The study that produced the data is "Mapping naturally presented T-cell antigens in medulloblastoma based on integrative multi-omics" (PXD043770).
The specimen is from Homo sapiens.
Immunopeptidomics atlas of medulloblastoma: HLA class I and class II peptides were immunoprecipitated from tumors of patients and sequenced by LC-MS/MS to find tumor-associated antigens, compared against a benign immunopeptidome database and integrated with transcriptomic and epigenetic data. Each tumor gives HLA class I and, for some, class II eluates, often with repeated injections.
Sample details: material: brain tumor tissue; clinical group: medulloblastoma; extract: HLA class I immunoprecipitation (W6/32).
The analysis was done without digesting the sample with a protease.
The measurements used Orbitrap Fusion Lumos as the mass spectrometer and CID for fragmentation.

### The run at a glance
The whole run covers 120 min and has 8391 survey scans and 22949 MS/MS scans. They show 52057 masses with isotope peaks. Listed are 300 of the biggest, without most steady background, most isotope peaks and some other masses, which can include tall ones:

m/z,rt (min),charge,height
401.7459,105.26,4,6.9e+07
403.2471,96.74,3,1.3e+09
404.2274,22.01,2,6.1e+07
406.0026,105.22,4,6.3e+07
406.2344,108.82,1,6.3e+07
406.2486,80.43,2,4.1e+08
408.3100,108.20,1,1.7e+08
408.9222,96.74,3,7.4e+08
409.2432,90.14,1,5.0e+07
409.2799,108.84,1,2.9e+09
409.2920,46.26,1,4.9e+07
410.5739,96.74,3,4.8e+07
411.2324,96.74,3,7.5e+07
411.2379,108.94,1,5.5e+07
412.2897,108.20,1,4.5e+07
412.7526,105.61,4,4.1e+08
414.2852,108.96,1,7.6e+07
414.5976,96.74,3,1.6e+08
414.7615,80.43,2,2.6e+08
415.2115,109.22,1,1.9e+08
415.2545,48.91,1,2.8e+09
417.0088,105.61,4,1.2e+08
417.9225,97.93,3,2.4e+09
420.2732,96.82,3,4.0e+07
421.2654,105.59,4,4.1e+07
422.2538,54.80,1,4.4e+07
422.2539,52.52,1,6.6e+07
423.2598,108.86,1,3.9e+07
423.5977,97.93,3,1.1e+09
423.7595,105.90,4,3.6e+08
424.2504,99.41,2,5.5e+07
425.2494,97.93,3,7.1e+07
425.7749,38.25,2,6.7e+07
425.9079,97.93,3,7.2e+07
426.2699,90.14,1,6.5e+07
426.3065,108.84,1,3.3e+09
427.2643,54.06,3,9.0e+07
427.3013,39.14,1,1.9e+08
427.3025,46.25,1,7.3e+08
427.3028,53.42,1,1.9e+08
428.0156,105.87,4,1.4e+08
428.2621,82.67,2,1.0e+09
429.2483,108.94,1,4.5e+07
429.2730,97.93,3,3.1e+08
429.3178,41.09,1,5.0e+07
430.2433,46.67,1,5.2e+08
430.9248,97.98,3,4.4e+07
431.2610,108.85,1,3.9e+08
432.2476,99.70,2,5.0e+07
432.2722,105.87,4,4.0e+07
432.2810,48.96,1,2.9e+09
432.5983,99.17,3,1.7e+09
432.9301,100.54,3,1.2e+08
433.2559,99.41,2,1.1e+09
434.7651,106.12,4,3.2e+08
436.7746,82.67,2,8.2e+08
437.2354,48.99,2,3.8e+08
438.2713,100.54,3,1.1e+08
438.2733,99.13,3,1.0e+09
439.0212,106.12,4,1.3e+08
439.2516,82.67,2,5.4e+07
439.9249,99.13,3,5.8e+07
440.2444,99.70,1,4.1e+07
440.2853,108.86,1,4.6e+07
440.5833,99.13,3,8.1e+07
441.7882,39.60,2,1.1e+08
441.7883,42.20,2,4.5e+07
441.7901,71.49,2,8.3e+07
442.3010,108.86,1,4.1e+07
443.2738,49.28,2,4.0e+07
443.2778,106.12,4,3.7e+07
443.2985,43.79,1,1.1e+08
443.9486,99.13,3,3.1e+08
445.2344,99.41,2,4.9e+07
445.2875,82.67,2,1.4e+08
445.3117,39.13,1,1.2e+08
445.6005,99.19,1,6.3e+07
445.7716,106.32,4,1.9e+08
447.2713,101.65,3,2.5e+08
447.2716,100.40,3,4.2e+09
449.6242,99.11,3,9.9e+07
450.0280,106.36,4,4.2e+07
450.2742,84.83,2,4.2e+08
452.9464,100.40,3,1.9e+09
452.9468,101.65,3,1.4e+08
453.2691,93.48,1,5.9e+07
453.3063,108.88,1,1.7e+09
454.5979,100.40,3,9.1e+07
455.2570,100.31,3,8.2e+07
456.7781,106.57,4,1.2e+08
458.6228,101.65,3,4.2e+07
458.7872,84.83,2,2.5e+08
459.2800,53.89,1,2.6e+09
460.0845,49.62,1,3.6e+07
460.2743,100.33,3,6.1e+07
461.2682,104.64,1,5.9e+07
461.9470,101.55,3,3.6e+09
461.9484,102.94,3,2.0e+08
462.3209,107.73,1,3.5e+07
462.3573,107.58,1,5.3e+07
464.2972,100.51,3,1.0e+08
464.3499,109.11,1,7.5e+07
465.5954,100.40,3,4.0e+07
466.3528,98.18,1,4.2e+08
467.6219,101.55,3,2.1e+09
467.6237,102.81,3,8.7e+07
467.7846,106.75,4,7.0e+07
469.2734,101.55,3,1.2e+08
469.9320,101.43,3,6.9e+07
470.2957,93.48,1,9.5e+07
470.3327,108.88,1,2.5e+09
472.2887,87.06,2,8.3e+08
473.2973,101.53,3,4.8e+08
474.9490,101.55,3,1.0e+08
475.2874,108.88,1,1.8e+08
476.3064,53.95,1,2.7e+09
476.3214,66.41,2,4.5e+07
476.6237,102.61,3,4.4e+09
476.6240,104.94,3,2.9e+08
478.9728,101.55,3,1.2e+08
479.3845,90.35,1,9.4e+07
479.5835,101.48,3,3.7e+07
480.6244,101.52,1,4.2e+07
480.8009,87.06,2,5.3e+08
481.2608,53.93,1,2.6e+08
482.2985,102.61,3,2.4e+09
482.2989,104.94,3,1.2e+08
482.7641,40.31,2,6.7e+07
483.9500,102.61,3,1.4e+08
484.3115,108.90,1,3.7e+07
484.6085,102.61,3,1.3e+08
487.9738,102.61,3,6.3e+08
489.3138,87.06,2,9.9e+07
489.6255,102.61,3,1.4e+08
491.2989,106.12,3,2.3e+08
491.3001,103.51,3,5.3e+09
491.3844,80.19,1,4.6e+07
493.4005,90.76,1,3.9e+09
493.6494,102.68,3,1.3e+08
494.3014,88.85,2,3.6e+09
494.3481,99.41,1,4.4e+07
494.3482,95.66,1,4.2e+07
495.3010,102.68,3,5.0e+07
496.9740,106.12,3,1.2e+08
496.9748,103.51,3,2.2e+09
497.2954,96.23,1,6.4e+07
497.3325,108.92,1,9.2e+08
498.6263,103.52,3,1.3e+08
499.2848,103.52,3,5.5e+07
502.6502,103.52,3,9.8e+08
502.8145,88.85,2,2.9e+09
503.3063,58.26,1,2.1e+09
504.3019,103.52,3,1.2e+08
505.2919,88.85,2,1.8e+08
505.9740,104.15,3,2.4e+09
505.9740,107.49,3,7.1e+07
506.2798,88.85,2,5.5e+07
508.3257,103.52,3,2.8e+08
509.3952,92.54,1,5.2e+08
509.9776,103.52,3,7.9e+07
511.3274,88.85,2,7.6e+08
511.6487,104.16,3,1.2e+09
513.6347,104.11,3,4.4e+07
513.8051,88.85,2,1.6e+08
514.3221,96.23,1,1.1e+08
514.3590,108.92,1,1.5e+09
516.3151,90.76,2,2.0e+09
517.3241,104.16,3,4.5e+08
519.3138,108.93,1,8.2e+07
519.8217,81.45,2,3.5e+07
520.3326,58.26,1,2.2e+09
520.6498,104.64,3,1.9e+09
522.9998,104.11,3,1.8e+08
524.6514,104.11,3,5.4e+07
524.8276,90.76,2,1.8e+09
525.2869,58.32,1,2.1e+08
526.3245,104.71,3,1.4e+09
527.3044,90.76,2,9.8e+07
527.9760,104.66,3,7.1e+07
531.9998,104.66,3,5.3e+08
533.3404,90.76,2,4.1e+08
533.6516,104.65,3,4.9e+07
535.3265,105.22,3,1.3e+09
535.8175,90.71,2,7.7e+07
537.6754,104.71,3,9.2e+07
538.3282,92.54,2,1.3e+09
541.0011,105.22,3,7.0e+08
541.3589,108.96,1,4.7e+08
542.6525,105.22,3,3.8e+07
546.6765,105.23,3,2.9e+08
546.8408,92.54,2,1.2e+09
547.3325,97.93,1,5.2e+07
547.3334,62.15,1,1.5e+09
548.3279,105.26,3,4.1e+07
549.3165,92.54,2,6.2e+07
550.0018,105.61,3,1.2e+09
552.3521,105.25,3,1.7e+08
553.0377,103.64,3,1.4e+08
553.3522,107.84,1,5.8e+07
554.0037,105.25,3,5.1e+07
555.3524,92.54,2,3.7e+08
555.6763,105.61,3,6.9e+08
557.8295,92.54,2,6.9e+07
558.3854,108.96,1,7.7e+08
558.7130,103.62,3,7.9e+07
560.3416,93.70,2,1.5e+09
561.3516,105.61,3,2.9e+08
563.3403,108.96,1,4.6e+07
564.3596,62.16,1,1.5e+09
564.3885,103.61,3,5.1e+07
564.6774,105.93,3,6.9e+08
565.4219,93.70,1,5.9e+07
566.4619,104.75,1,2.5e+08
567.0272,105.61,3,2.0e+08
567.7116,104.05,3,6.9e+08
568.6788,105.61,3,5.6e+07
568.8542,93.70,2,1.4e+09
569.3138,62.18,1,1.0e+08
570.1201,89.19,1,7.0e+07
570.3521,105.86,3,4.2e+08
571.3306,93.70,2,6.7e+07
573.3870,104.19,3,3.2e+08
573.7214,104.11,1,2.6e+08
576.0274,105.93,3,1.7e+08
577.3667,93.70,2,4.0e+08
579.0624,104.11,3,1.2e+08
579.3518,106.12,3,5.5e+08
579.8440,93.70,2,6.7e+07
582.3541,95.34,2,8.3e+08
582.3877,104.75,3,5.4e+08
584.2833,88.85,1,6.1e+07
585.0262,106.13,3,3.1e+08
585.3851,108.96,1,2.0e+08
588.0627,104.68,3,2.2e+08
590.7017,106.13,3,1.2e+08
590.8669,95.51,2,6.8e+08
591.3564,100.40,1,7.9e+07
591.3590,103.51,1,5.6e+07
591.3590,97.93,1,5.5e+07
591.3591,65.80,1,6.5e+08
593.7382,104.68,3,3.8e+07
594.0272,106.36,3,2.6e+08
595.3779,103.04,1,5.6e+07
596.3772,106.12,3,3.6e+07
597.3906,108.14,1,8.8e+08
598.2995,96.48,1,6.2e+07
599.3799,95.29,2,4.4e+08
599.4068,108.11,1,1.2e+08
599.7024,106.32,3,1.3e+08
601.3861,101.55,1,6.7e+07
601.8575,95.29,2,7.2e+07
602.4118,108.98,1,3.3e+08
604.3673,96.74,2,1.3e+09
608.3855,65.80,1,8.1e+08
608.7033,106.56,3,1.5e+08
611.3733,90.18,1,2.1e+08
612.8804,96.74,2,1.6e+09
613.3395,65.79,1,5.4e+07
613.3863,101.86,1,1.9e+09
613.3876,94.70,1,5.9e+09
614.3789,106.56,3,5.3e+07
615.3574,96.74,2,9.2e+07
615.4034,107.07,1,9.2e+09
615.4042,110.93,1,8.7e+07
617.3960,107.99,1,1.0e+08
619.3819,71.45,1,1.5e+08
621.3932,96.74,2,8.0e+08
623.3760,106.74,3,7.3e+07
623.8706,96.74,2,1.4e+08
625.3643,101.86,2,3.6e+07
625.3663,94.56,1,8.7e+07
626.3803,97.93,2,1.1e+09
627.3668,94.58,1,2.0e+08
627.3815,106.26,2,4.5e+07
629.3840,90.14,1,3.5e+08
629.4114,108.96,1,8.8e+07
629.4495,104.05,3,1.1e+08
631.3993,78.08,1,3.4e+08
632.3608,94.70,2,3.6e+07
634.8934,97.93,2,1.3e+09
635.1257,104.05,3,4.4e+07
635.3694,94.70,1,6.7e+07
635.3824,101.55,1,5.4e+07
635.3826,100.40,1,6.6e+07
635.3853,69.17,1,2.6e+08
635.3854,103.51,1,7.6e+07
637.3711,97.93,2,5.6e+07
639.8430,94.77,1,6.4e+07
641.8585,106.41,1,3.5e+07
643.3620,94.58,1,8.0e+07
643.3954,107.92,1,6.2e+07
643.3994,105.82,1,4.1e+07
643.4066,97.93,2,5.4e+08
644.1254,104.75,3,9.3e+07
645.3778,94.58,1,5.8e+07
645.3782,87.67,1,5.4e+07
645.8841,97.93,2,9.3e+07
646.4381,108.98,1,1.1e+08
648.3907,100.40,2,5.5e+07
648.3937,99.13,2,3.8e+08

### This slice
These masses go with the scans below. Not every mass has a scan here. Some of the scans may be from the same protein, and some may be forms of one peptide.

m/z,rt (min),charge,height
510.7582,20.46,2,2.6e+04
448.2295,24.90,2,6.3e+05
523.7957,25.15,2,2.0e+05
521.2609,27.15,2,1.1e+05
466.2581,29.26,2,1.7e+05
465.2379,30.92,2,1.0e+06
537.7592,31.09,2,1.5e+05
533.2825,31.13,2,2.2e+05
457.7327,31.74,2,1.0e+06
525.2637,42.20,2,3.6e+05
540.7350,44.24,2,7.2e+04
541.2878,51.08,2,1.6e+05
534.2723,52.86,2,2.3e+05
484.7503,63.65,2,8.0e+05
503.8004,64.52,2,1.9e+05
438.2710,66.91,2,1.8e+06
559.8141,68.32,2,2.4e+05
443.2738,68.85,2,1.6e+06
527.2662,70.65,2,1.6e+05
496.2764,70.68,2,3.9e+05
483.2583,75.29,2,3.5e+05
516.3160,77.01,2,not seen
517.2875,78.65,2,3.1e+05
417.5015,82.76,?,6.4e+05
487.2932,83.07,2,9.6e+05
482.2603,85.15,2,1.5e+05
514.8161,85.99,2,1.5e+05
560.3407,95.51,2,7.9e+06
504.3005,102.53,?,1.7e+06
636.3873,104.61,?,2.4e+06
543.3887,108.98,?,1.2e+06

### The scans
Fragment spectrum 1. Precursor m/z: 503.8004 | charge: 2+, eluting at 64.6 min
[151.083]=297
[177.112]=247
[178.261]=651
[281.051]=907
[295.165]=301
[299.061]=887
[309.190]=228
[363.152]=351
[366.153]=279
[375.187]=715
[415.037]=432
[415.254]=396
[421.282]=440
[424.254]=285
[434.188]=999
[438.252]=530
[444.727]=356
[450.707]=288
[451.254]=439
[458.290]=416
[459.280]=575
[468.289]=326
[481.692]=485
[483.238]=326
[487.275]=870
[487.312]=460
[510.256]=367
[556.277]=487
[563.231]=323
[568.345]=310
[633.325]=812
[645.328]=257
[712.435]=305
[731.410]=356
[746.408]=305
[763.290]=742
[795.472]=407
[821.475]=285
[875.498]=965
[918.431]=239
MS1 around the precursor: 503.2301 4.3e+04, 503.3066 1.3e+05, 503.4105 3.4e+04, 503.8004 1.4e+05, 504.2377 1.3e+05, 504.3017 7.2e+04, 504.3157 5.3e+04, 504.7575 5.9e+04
Proposed peptide: KLLNSGVYL - possible, 40% / KLAALTNYL - unlikely, 20%
The evidence is split between these peptides.
Peak labels, taking the likeliest candidate:
295.165 → y2+
438.252 → b8++
451.254 → y4+
712.435 → b7+
875.498 → b8+

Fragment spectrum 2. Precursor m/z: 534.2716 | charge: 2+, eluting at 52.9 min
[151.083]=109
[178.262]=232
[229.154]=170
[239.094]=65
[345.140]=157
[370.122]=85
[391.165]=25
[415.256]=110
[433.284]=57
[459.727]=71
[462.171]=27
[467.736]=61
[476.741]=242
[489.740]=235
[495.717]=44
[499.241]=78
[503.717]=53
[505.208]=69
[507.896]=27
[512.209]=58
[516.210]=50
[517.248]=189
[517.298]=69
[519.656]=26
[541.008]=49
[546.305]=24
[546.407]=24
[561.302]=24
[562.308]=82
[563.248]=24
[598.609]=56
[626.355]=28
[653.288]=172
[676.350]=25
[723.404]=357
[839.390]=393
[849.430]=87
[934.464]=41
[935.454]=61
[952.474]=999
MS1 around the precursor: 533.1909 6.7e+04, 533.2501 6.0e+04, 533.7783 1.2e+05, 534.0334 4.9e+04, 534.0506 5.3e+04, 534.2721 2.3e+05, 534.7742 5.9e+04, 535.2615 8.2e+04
Proposed peptide: SEQPPNSVLP - confident, 99%
From: Pleckstrin homology domain-containing family O member 2 (PLEKHO2, Q8TD55)
Peak labels:
229.154 → y2+
345.140 → b3+
415.256 → y4+
626.355 → y6+
653.288 → b6+
723.404 → y7+
839.390 → b8+
934.464 → b9-H2O+
935.454 → b9-NH3+
952.474 → b9+

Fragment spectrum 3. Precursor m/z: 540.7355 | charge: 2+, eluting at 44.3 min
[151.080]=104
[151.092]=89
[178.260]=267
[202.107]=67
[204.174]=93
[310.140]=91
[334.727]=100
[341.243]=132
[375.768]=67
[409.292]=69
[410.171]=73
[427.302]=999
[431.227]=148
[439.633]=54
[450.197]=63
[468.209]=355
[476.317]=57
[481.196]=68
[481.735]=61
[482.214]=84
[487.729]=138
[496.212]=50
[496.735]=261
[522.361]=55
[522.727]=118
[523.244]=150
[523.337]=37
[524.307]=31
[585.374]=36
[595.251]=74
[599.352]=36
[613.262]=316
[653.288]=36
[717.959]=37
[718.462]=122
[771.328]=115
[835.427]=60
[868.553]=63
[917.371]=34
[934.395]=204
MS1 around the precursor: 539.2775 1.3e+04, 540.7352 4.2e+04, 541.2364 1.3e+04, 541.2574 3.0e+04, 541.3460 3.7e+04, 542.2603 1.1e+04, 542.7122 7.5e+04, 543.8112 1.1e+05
Proposed peptide: YTYGQGTYGA - probable, 90%
From: Probable ATP-dependent RNA helicase DDX17 (DDX17, Q92841)
Peak labels:
310.140 → y3+
410.171 → b3-H2O+
450.197 → y5-H2O+
468.209 → y5+
595.251 → b5-H2O+
613.262 → b5+
653.288 → y7+
771.328 → b7+
917.371 → b8-NH3+
934.395 → b8+

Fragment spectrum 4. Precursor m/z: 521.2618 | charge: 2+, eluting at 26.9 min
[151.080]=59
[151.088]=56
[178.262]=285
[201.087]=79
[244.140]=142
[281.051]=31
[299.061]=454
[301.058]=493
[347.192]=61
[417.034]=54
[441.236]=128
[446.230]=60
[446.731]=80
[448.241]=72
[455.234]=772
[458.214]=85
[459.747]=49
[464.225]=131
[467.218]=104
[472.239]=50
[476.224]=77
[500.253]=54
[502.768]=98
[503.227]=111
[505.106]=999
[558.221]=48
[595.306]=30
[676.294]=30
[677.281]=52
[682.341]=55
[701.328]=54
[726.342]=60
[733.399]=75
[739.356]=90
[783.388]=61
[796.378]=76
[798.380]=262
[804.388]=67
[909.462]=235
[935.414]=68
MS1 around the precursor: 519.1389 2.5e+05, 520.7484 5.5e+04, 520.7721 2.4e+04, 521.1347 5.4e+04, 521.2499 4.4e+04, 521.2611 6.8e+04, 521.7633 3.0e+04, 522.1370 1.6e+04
Proposed peptide: RSPPPGM[Oxidation]GLN - confident, 98%
From: Splicing factor, proline- and glutamine-rich (SFPQ, P23246)
Peak labels:
244.140 → b2+
446.230 → b9-H2O++
455.234 → b9++
701.328 → y7+
739.356 → b7+
796.378 → b8+
798.380 → y8+
909.462 → b9+
Likely also present: QETSFTKEA, 2+, precursor 520.75. Ions: y3+ 347.192, y4+ 448.241, y5+ 595.306, y6+ 682.341, y7+ 783.388

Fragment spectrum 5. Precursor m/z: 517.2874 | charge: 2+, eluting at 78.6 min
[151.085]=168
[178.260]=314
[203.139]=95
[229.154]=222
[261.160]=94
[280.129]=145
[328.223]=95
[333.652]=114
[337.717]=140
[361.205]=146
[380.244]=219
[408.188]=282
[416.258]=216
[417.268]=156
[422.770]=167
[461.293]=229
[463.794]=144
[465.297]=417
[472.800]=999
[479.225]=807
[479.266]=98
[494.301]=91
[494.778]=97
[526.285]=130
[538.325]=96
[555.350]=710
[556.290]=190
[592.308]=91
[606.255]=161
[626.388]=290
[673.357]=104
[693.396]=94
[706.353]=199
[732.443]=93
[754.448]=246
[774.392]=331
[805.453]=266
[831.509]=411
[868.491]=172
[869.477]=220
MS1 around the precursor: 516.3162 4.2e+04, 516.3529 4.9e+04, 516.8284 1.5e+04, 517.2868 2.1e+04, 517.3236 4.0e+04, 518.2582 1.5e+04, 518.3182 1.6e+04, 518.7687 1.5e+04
Proposed peptide: TIINLAQNF - confident, 99%
From: DNA topoisomerase 2-alpha (TOP2A, P11388)
Peak labels:
280.129 → y2+
328.223 → b3+
408.188 → y3+
479.225 → y4+
538.325 → b5-NH3+
555.350 → b5+
592.308 → y5+
626.388 → b6+
706.353 → y6+
754.448 → b7+
868.491 → b8+

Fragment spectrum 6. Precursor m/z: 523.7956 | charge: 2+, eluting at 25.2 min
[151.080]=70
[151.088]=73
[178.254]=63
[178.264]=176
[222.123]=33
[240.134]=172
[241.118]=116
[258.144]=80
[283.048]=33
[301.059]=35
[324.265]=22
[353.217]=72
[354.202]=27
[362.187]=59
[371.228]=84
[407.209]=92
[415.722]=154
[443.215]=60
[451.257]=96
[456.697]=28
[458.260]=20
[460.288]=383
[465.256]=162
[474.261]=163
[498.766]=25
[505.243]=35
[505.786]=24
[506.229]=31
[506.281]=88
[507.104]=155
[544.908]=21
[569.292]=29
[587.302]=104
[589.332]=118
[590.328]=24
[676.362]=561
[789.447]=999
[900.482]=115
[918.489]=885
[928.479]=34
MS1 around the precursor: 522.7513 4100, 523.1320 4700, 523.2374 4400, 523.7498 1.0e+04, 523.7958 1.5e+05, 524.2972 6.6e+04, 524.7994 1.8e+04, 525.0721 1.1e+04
Proposed peptide: KEISESRVV - confident, 98%
From: Nucleosome-remodeling factor subunit BPTF (BPTF, Q12830)
Peak labels:
240.134 → b2-H2O+
241.118 → b2-NH3+
258.144 → b2+
353.217 → b3-H2O+
354.202 → b3-NH3+
371.228 → b3+
407.209 → b7-NH3++
415.722 → b7++
458.260 → b4+
460.288 → y4+
465.256 → b8++
569.292 → b5-H2O+
587.302 → b5+
589.332 → y5+
676.362 → y6+
789.447 → y7+
900.482 → y8-H2O+
918.489 → y8+

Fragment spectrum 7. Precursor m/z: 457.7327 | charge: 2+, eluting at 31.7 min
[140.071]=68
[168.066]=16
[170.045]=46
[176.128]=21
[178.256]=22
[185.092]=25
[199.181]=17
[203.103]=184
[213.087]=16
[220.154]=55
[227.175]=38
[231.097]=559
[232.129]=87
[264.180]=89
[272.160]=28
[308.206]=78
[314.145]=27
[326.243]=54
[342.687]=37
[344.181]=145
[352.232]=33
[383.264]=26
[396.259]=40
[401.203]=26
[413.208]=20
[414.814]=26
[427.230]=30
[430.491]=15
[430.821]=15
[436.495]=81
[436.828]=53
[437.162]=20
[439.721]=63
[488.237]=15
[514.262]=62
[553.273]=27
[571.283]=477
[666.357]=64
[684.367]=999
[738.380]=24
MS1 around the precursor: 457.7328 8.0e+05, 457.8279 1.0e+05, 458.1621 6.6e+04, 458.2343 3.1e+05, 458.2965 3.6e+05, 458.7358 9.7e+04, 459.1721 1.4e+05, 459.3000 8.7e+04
Proposed peptide: TEIGSIHSA - confident, 99%
From: Phosphofurin acidic cluster sorting protein 2 (PACS2, Q86VP3)
Peak labels:
203.103 → a2+
213.087 → b2-H2O+
231.097 → b2+
314.145 → y3+
342.687 → y7++
344.181 → b3+
401.203 → b4+
413.208 → b8++
427.230 → y4+
488.237 → b5+
514.262 → y5+
553.273 → y6-H2O+
571.283 → y6+
666.357 → y7-H2O+
684.367 → y7+
738.380 → b7+

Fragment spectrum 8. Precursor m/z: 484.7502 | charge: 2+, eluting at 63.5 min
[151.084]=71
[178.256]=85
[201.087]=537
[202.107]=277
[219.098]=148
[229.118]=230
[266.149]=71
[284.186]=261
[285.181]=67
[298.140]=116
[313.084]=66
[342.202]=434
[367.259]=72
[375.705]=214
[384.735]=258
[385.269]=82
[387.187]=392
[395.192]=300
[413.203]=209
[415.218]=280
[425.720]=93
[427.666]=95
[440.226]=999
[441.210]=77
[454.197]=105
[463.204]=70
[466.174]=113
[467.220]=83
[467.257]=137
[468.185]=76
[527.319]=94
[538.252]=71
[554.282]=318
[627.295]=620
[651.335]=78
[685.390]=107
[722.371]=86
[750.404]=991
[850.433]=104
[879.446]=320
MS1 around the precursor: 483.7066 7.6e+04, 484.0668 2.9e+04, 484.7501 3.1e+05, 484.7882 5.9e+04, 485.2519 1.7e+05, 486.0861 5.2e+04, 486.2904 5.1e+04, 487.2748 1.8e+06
Proposed peptide: VEIPDPVEA - confident, 99%
From: Protein-glutamine gamma-glutamyltransferase 2 (TGM2, P21980)
Peak labels:
201.087 → y2-H2O+
219.098 → y2+
229.118 → b2+
342.202 → b3+
415.218 → y4+
538.252 → internal PDPVE
554.282 → b5+
627.295 → y6+
651.335 → b6+
722.371 → y7-H2O+
750.404 → b7+
879.446 → b8+

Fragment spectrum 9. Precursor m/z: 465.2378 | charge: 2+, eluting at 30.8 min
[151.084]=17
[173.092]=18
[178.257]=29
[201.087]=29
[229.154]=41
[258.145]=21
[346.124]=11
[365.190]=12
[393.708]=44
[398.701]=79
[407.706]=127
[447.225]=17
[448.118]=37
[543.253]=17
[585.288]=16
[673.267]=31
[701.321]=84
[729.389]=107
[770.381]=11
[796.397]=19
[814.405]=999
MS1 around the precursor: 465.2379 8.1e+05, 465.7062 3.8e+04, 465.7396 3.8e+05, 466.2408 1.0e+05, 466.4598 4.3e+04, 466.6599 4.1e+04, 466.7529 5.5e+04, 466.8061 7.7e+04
Proposed peptide: AERQSELP - possible, 40% / AEDARGTLP - unlikely, 30% / AEREASGIP - unlikely, 5%
The evidence is split between these peptides.
Peak labels, taking the likeliest candidate:
173.092 → a2+
201.087 → b2+
229.154 → y2+
398.701 → b7-H2O++
407.706 → b7++
701.321 → b6+
729.389 → y6+
796.397 → b7-H2O+
814.405 → b7+

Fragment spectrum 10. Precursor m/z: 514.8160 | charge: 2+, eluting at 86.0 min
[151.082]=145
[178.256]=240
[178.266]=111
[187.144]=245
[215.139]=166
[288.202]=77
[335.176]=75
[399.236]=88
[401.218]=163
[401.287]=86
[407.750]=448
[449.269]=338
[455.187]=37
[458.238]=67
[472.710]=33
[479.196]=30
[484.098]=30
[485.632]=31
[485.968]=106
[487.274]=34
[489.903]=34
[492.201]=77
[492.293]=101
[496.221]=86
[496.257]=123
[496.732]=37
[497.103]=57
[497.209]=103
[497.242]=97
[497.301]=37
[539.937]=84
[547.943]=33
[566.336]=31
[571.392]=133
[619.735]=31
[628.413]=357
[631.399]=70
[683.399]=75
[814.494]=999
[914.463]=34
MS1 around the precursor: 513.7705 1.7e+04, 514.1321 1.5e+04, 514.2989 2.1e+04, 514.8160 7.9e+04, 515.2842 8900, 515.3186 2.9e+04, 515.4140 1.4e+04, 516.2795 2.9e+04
Proposed peptide: TLWGGLLRL - confident, 99%
From: Transmembrane protein 9B (TMEM9B, Q9NQ34)
Peak labels:
187.144 → a2+
215.139 → b2+
288.202 → y2+
399.236 → y7-NH3++
401.218 → b3+
401.287 → y3+
407.750 → y7++
449.269 → b8++
458.238 → b4+
571.392 → y5+
628.413 → y6+
814.494 → y7+

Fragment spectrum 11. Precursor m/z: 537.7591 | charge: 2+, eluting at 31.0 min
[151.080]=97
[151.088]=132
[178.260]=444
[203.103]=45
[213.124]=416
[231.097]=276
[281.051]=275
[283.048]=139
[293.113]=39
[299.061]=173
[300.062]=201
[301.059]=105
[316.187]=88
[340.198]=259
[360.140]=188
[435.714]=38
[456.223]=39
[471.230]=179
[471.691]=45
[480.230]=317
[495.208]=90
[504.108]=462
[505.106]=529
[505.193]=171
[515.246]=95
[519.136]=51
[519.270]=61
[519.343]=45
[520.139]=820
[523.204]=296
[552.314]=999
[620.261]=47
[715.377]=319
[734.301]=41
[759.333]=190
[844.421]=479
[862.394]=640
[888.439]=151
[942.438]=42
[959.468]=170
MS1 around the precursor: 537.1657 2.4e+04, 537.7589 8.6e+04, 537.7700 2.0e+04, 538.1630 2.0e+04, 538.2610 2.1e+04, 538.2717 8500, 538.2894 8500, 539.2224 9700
Proposed peptide: TEEYPNKPP - confident, 99%
From: Ubiquitin-conjugating enzyme E2 A (UBE2A, P49459)
Peak labels:
203.103 → a2+
213.124 → y2+
231.097 → b2+
293.113 → internal EY
340.198 → internal PNK
360.140 → b3+
480.230 → b8++
495.208 → a4+
505.193 → b4-H2O+
523.204 → b4+
552.314 → y5+
620.261 → b5+
715.377 → y6+
734.301 → b6+
844.421 → y7+
862.394 → b7+

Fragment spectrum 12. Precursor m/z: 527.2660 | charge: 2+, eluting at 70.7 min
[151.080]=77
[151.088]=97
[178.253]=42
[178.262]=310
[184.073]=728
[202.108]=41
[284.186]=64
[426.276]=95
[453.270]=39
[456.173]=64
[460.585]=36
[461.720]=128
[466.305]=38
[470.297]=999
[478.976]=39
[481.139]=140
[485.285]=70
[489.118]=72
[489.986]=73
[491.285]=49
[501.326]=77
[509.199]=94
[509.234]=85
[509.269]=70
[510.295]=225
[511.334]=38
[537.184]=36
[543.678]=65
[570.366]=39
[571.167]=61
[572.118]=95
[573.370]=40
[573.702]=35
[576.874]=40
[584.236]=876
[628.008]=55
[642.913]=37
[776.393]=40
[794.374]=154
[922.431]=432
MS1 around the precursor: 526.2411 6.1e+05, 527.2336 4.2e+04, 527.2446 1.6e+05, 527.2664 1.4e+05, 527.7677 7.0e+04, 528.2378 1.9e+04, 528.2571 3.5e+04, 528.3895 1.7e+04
Proposed peptide: YEYQPLQI - confident, 98%
From: CDK-activating kinase assembly factor MAT1 (MNAT1, P51948)
Peak labels:
453.270 → y4-NH3+
456.173 → b3+
470.297 → y4+
584.236 → b4+
794.374 → b6+
922.431 → b7+

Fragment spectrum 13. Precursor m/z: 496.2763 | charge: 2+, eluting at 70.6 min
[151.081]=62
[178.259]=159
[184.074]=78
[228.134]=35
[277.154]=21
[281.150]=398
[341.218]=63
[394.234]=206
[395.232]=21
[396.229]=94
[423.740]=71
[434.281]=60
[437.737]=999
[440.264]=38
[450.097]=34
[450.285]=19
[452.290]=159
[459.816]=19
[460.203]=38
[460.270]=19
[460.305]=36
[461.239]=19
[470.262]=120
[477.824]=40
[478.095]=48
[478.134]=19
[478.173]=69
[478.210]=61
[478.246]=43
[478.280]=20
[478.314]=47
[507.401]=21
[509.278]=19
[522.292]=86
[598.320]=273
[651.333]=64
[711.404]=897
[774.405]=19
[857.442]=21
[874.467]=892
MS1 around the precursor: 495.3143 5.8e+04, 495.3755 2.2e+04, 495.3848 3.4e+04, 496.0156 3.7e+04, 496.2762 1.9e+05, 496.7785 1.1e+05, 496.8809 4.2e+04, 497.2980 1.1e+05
Proposed peptide: VQIEQLYV - confident, 99%
From: Interferon regulatory factor 8 (IRF8, Q02556)
Peak labels:
228.134 → b2+
277.154 → internal LY
281.150 → y2+
341.218 → b3+
394.234 → y3+
470.262 → b4+
522.292 → y4+
598.320 → b5+
651.333 → y5+
711.404 → b6+
857.442 → b7-NH3+
874.467 → b7+

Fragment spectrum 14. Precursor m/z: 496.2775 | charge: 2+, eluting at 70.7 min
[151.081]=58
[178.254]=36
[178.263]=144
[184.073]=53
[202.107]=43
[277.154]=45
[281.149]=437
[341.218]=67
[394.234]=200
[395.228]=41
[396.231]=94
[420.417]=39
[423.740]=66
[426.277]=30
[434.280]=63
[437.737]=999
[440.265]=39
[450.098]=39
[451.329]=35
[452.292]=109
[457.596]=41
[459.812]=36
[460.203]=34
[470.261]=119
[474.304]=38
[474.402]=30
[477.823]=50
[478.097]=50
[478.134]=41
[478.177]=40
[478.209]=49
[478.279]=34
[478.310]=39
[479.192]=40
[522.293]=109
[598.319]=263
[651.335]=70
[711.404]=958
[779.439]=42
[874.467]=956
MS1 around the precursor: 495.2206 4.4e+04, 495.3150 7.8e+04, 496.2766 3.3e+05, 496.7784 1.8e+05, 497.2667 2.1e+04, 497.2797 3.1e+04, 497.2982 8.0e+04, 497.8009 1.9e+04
Same precursor as scan 13 and at about the same time. The peaks in common include scan 13's b4+, b5+, b6+, b7+, y2+, y3+, y4+ and y5+.
Proposed peptide: VQIEQLYV - confident, 99%
From: Interferon regulatory factor 8 (IRF8, Q02556)
Peak labels:
277.154 → internal LY
281.149 → y2+
341.218 → b3+
394.234 → y3+
470.261 → b4+
522.293 → y4+
598.319 → b5+
651.335 → y5+
711.404 → b6+
874.467 → b7+

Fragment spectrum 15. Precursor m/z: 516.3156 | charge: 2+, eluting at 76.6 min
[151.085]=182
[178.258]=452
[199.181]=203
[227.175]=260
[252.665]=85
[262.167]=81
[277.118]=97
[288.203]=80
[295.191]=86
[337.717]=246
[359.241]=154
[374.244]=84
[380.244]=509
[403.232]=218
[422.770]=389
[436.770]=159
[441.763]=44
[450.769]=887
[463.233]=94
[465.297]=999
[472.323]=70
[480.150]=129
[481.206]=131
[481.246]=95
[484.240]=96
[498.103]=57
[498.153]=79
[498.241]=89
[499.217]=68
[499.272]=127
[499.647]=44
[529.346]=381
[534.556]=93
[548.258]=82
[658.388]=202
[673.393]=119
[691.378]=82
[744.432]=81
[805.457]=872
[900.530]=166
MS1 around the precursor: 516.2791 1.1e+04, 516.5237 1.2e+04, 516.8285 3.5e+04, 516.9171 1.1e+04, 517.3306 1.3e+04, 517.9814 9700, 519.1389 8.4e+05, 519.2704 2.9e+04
Proposed peptide: LLFEGIARI - confident, 99%
From: Conserved oligomeric Golgi complex subunit 4 (COG4, Q9H9E3)
Peak labels:
199.181 → a2+
227.175 → b2+
277.118 → internal FE
288.203 → y2+
359.241 → y3+
374.244 → b3+
403.232 → y7++
441.763 → b8-H2O++
450.769 → b8++
472.323 → y4+
529.346 → y5+
658.388 → y6+
673.393 → b6+
744.432 → b7+
805.457 → y7+
900.530 → b8+

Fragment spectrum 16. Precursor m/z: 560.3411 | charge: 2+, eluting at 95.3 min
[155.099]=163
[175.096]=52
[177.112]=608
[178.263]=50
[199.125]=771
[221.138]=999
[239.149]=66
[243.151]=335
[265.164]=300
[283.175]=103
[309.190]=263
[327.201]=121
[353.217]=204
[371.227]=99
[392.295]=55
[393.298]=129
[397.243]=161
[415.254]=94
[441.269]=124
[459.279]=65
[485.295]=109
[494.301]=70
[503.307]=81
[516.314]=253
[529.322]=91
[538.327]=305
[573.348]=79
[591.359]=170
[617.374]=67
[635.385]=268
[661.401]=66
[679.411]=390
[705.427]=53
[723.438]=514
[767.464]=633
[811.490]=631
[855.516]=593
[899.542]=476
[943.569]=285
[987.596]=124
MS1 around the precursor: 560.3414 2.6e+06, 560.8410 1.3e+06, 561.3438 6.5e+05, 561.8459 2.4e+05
Proposed peptide: unidentified

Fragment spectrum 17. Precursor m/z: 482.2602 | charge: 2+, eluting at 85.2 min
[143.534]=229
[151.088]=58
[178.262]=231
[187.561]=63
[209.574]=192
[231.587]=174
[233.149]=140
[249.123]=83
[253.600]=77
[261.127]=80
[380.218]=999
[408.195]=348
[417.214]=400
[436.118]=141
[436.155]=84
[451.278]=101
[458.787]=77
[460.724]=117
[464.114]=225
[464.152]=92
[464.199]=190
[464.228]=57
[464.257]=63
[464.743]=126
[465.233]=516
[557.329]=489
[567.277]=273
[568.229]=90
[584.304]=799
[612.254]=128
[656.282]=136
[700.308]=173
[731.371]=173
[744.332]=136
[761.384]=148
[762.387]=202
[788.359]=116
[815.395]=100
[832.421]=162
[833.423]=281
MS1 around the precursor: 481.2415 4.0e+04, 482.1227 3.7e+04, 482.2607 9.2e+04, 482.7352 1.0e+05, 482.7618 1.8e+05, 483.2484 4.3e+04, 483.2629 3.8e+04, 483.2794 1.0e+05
Proposed peptide: ALDNGLFTL - likely, 80% / LDNQIFTI - unlikely, 5%
The evidence is split between these peptides.
From: Protein FRG1 (FRG1, Q14331), if the peptide is right
Peak labels, taking the likeliest candidate:
233.149 → y2+
380.218 → y3+
567.277 → b6-NH3+
584.304 → b6+
731.371 → b7+
761.384 → y7-H2O+
815.395 → b8-NH3+
832.421 → b8+

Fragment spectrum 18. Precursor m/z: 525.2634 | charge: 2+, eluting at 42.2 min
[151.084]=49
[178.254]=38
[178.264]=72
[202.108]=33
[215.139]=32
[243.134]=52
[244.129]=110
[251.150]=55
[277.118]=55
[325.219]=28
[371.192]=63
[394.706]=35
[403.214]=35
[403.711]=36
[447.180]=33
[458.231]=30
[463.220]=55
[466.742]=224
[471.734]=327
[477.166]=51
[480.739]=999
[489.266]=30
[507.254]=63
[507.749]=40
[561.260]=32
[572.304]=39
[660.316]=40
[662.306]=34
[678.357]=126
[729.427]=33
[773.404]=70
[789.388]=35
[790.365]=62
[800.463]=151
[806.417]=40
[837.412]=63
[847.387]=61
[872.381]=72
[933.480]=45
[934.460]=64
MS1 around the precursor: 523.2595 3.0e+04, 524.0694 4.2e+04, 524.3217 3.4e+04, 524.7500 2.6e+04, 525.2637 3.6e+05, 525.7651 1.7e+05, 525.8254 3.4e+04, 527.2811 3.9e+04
Proposed peptide: RM[Oxidation]WATQGLA - confident, 98%
From: Mesencephalic astrocyte-derived neurotrophic factor (MANF, P55145)
Peak labels:
371.192 → y4-NH3+
471.734 → b8-H2O++
480.739 → b8++
489.266 → y5+
561.260 → b4+
662.306 → b5+
790.365 → b6+
847.387 → b7+

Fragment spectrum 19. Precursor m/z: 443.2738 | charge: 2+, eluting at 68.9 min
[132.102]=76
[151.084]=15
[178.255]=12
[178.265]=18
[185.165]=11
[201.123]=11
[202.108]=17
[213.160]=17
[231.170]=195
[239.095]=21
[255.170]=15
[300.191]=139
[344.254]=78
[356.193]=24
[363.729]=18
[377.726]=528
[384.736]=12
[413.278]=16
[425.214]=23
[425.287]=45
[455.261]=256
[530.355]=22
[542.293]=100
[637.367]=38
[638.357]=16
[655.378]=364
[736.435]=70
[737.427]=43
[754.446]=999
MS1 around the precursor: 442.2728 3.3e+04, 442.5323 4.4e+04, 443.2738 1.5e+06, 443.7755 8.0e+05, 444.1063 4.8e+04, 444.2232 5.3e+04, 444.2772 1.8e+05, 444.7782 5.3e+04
Proposed peptide: VQQVSLVI - probable, 95%
From: Eukaryotic initiation factor 4A-II (EIF4A2, Q14240) (or a close relative)
Peak labels:
132.102 → y1+
201.123 → internal SL
213.160 → y2-H2O+
231.170 → y2+
300.191 → internal VSL
344.254 → y3+
356.193 → b3+
413.278 → y4-H2O+
455.261 → b4+
530.355 → y5+
542.293 → b5+
637.367 → b6-H2O+
638.357 → b6-NH3+
655.378 → b6+
736.435 → b7-H2O+
754.446 → b7+

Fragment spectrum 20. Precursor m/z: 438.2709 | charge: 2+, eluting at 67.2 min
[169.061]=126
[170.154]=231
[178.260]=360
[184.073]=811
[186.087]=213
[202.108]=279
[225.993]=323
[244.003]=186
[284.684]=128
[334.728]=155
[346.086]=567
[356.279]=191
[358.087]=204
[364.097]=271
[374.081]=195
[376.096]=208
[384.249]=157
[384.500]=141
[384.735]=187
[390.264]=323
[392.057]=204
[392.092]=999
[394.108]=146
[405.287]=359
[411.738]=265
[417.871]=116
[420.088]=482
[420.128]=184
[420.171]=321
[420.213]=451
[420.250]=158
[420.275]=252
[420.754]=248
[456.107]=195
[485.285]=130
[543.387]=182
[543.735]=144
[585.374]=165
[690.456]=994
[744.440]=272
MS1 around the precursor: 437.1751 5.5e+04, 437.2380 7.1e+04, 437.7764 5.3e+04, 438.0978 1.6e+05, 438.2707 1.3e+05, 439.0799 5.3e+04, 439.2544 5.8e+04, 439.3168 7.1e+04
Proposed peptide: GQFKIGLI - probable, 90%
From: Vacuolar protein sorting-associated protein 29 (VPS29, Q9UBQ0)
Peak labels:
169.061 → b2-NH3+
186.087 → b2+
543.387 → y5+
690.456 → y6+
744.440 → b7+

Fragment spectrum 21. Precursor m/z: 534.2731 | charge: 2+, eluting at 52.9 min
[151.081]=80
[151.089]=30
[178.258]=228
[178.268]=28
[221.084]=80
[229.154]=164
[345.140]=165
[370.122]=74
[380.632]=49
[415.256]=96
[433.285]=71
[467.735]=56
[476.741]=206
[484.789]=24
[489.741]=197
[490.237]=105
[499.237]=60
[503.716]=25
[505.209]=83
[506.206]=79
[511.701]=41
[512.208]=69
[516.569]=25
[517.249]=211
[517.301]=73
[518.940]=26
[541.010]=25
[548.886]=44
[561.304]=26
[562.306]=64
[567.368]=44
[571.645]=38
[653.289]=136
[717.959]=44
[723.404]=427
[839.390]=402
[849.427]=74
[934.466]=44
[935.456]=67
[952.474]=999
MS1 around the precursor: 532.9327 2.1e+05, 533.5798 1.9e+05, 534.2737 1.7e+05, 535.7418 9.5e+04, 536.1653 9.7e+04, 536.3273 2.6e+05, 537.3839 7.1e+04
The same precursor as scan 2 and at about the same time. The peaks in common include that scan's b3+, b6+, b8+, b9+, y2+, y4+ and y7+.
Proposed peptide: SEQPPNSVLP - probable, 90%
From: Pleckstrin homology domain-containing family O member 2 (PLEKHO2, Q8TD55)
Peak labels:
229.154 → y2+
345.140 → b3+
415.256 → y4+
653.289 → b6+
723.404 → y7+
839.390 → b8+
934.466 → b9-H2O+
935.456 → b9-NH3+
952.474 → b9+

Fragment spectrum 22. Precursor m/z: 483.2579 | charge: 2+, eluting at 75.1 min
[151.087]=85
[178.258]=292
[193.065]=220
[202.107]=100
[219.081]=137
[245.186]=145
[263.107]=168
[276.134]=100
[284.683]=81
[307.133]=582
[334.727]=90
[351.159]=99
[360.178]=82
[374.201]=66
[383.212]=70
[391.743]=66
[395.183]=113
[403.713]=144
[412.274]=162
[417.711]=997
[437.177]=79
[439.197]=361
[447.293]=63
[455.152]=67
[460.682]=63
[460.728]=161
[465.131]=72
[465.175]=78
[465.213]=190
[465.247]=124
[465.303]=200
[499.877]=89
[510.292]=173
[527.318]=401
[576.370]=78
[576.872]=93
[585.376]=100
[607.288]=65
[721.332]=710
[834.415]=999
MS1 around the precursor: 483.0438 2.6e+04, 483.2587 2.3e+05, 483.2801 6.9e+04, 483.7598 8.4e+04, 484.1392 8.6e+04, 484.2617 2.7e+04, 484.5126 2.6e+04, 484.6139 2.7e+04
Proposed peptide: FQYPANII - confident, 99%
From: Platelet-activating factor acetylhydrolase (PLA2G7, Q13093)
Peak labels:
245.186 → y2+
276.134 → b2+
439.197 → b3+
510.292 → y5-NH3+
527.318 → y5+
607.288 → b5+
721.332 → b6+
834.415 → b7+

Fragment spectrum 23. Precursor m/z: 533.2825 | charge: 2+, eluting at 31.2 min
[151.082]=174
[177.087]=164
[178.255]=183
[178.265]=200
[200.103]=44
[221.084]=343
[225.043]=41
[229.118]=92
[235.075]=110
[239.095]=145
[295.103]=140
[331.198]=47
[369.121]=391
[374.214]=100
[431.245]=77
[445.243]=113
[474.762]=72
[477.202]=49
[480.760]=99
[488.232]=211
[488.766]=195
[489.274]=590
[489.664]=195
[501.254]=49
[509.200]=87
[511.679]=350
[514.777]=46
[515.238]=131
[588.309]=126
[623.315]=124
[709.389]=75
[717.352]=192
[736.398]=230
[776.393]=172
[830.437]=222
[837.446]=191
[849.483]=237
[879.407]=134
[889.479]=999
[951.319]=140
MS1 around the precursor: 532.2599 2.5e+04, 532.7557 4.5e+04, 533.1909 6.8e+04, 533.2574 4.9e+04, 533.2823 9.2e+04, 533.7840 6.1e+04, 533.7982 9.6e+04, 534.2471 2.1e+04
Proposed peptide: VEQKQYISA - confident, 99%
From: RNA polymerase-associated protein CTR9 homolog (CTR9, Q6PD62)
Peak labels:
177.087 → y2+
229.118 → b2+
445.243 → b7++
709.389 → y6+
776.393 → b6+
837.446 → y7+
889.479 → b7+
Likely also present: KEEHVIIQA, 2+, precursor 533.80. Ions: y3+ 331.198, b5+ 623.315, b6+ 736.398, b7+ 849.483

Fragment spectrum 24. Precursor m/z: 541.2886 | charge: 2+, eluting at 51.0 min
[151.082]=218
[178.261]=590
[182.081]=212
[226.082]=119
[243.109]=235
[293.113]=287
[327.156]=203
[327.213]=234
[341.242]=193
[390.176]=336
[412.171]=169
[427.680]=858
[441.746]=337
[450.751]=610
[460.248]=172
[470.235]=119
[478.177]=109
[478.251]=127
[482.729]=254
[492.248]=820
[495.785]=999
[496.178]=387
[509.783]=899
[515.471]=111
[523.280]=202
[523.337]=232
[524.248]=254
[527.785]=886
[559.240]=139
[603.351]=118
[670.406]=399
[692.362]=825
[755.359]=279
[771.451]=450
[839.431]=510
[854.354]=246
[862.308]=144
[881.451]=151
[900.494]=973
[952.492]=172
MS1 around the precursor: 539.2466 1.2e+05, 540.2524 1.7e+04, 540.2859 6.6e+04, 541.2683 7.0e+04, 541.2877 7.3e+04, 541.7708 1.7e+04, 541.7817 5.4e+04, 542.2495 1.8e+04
Proposed peptide: VARPVFTEY - confident, 99%
From: Rho-related BTB domain-containing protein 3 (RHOBTB3, O94955)
Peak labels:
182.081 → y1+
293.113 → y2-H2O+
327.213 → b3+
412.171 → y3+
441.746 → b8-H2O++
450.751 → b8++
523.337 → b5+
559.240 → y4+
670.406 → b6+
755.359 → y6+
771.451 → b7+
900.494 → b8+

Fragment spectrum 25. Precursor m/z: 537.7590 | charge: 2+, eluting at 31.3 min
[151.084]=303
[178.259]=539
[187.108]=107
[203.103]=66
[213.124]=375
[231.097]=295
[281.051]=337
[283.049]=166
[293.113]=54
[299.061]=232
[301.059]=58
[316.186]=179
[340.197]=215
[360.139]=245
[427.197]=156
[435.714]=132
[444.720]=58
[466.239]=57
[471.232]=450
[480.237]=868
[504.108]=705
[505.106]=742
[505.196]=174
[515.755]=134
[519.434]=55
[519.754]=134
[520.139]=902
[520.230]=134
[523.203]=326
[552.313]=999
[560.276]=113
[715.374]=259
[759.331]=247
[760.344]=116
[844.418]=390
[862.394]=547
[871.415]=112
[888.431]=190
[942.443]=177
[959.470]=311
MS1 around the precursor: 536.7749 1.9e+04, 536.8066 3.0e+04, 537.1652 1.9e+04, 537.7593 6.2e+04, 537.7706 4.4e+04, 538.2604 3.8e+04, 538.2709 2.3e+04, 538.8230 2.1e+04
Same precursor as scan 11 and at about the same time. The peaks in common include scan 11's b2+, b3+, b4+, b7+, y2+, y5+, y6+ and y7+.
Proposed peptide: TEEYPNKPP - confident, 99%
From: Ubiquitin-conjugating enzyme E2 A (UBE2A, P49459)
Peak labels:
203.103 → a2+
213.124 → y2+
231.097 → b2+
340.197 → internal PNK
360.139 → b3+
505.196 → b4-H2O+
523.203 → b4+
552.313 → y5+
715.374 → y6+
844.418 → y7+
862.394 → b7+

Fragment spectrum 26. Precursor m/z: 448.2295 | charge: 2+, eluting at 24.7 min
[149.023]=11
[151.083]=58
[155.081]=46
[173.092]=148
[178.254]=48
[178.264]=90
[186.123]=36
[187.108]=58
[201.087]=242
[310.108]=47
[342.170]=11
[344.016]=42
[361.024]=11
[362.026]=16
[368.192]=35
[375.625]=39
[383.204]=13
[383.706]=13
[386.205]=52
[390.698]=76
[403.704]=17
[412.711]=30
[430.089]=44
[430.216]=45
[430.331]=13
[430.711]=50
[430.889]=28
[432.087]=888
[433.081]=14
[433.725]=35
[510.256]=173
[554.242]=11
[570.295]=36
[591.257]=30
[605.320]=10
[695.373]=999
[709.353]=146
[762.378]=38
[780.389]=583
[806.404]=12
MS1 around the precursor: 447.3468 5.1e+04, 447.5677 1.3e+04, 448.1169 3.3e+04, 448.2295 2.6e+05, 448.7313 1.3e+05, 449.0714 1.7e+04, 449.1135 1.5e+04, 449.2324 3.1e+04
Proposed peptide: AEGKPPEAP - confident, 99%
From: Methionine--tRNA ligase, cytoplasmic (MARS1, P56192)
Peak labels:
173.092 → a2+
186.123 → internal GK
187.108 → y2+
201.087 → b2+
368.192 → b4-H2O+
386.205 → b4+
390.698 → b8++
403.704 → y8-H2O++
412.711 → y8++
510.256 → y5+
695.373 → y7+
709.353 → b7+
762.378 → b8-H2O+
780.389 → b8+
806.404 → y8-H2O+

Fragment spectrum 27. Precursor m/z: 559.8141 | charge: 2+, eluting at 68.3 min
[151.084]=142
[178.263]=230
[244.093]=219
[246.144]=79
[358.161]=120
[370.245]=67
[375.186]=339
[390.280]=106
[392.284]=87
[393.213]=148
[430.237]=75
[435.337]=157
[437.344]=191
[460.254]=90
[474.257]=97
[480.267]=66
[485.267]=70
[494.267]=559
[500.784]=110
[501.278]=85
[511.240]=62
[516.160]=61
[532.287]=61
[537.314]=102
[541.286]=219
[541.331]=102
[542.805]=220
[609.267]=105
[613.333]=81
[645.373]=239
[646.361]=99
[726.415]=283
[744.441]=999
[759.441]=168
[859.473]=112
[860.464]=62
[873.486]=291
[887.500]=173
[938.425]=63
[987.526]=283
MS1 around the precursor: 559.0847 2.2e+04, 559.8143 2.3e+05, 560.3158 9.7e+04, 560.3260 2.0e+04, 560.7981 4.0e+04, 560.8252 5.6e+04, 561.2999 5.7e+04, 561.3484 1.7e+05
Proposed peptide: RVFELVDQI - confident, 99%
From: Tectonic-1 (TCTN1, Q2MV58)
Peak labels:
244.093 → internal DQ
358.161 → y3-NH3+
375.186 → y3+
430.237 → b7++
474.257 → y4+
494.267 → b8++
532.287 → b4+
645.373 → b5+
744.441 → b6+
859.473 → b7+
987.526 → b8+
Likely also present: KLQDQIFNL, 2+, precursor 559.81. Ions: y2+ 246.144, b3+ 370.245, y3+ 393.213, b5+ 613.333, b6+ 726.415, b7+ 873.486

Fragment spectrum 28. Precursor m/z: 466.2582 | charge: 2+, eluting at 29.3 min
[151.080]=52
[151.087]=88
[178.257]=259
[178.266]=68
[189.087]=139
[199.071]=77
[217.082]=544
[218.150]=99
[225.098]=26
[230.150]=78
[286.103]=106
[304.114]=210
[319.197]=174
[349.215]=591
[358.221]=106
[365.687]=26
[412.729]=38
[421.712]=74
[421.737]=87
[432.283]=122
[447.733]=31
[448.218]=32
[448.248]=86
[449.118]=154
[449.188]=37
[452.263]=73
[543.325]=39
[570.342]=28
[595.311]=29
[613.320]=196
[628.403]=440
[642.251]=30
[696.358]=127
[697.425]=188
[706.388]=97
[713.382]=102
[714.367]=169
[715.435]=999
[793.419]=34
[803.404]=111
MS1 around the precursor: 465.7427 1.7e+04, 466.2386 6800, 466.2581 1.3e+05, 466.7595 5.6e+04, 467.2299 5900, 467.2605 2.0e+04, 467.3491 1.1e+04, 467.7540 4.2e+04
Proposed peptide: SESPVITKA - confident, 99%
From: Nucleosome-remodeling factor subunit BPTF (BPTF, Q12830)
Peak labels:
189.087 → a2+
199.071 → b2-H2O+
217.082 → b2+
218.150 → y2+
230.150 → internal TK
286.103 → b3-H2O+
304.114 → b3+
319.197 → y3+
349.215 → y7-H2O++
358.221 → y7++
412.729 → b8-H2O++
421.737 → b8++
432.283 → y4+
595.311 → b6-H2O+
613.320 → b6+
628.403 → y6+
696.358 → b7-H2O+
697.425 → y7-H2O+
714.367 → b7+
715.435 → y7+

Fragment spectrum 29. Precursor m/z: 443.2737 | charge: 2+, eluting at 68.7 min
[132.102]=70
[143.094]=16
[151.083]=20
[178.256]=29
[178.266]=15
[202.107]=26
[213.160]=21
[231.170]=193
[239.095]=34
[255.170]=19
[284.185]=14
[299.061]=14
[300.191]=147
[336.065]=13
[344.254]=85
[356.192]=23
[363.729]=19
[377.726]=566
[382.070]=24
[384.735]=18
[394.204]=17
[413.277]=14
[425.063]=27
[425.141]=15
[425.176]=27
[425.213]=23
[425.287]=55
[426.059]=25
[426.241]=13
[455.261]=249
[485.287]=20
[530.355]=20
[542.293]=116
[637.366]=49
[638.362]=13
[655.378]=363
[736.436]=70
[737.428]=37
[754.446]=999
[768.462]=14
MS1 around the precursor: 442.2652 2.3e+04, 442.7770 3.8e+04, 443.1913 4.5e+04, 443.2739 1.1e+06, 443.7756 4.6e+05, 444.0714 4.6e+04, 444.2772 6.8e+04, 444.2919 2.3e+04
Same precursor as scan 19 and at about the same time. Recurring here: that scan's b4+, b5+, b6+, b7+, y1+, y2+, y3+ and y5+.
Proposed peptide: VQQVSLVI - confident, 99%
From: Eukaryotic initiation factor 4A-II (EIF4A2, Q14240) (or a close relative)
Peak labels:
132.102 → y1+
213.160 → y2-H2O+
231.170 → y2+
300.191 → internal VSL
344.254 → y3+
356.192 → b3+
413.277 → y4-H2O+
455.261 → b4+
530.355 → y5+
542.293 → b5+
637.366 → b6-H2O+
655.378 → b6+
736.436 → b7-H2O+
754.446 → b7+
768.462 → y7-H2O+

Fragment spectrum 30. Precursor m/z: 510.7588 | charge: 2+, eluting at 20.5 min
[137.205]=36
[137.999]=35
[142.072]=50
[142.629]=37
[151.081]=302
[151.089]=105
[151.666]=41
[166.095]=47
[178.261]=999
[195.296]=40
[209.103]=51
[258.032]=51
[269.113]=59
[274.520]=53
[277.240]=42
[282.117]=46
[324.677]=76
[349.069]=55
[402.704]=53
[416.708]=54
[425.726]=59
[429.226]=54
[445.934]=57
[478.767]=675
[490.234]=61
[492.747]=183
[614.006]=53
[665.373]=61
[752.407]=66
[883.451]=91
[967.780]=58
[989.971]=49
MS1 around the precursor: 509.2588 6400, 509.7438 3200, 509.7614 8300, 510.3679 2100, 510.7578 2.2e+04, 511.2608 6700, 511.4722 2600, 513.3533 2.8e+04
Proposed peptide: HAKTNISSY - likely, 80%
From: Phosphatidate phosphatase LPIN1 (LPIN1, Q14693), if the peptide is right
Peak labels:
209.103 → b2+
269.113 → y2+
324.677 → b6-NH3++
665.373 → b6+
752.407 → b7+
883.451 → y8+

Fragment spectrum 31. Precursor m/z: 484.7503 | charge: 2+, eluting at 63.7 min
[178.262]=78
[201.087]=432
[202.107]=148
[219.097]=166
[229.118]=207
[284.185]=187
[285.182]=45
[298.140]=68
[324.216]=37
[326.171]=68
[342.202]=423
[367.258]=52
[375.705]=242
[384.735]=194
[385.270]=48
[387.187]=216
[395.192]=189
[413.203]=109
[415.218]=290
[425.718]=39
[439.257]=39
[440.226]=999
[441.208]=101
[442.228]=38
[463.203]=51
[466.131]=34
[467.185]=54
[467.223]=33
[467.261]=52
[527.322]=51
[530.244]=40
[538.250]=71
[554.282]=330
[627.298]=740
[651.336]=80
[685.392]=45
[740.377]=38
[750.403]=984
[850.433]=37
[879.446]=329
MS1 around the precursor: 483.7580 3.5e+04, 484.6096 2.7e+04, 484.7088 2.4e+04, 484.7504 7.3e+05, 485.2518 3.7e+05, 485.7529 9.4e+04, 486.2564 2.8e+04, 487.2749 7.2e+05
Same precursor as scan 8 and at about the same time. Shared peaks include scan 8's b3+, b5+, b6+, b7+, b8+, y2+, y4+ and y6+.
Proposed peptide: VEIPDPVEA - confident, 99%
From: Protein-glutamine gamma-glutamyltransferase 2 (TGM2, P21980)
Peak labels:
201.087 → y2-H2O+
219.097 → y2+
229.118 → b2+
326.171 → internal IPD
342.202 → b3+
415.218 → y4+
439.257 → b4+
530.244 → y5+
538.250 → internal PDPVE
554.282 → b5+
627.298 → y6+
651.336 → b6+
740.377 → y7+
750.403 → b7+
879.446 → b8+

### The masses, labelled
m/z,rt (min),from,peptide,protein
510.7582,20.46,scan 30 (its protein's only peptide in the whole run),HAKTNISSY (uncertain),"LPIN1, if the peptide is right (rests on one peptide)"
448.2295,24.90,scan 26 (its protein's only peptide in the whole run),AEGKPPEAP,MARS1 (rests on one peptide)
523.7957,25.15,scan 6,KEISESRVV,BPTF
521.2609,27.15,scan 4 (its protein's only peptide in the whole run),RSPPPGM[Oxidation]GLN,SFPQ (rests on one peptide)
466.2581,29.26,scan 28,SESPVITKA,BPTF
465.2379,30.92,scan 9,AERQSELP (only a guess),-
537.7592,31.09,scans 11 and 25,TEEYPNKPP,UBE2A
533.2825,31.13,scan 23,VEQKQYISA,CTR9
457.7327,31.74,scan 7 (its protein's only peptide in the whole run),TEIGSIHSA,PACS2 (rests on one peptide)
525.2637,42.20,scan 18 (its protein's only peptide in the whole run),RM[Oxidation]WATQGLA,MANF (rests on one peptide)
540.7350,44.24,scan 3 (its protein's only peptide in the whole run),YTYGQGTYGA,DDX17 (rests on one peptide)
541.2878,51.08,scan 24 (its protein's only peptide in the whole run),VARPVFTEY,RHOBTB3 (rests on one peptide)
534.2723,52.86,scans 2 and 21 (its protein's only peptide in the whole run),SEQPPNSVLP,PLEKHO2 (rests on one peptide)
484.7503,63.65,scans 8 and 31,VEIPDPVEA,TGM2
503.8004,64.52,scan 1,KLLNSGVYL (only a guess),-
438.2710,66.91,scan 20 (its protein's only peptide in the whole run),GQFKIGLI,VPS29 (rests on one peptide)
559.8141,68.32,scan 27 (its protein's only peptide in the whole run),RVFELVDQI,TCTN1 (rests on one peptide)
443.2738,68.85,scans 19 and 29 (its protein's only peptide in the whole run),VQQVSLVI,EIF4A2 (or a close relative) (rests on one peptide)
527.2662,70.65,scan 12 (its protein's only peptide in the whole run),YEYQPLQI,MNAT1 (rests on one peptide)
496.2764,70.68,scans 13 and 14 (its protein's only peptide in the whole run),VQIEQLYV,IRF8 (rests on one peptide)
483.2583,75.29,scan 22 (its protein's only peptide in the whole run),FQYPANII,PLA2G7 (rests on one peptide)
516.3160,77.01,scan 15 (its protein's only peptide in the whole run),LLFEGIARI,COG4 (rests on one peptide)
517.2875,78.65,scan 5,TIINLAQNF,TOP2A
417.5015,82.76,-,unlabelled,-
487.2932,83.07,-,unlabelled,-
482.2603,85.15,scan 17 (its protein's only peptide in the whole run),ALDNGLFTL (uncertain),"FRG1, if the peptide is right (rests on one peptide)"
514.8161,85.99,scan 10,TLWGGLLRL,TMEM9B
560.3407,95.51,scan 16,unlabelled,-
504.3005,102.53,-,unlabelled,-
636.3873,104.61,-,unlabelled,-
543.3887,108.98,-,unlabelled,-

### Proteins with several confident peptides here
- Scans 6 and 28: 2 peptides of Nucleosome-remodeling factor subunit BPTF (BPTF, Q12830). These scans cover residues 1229-1237 and 1550-1558 of its 3046 residues.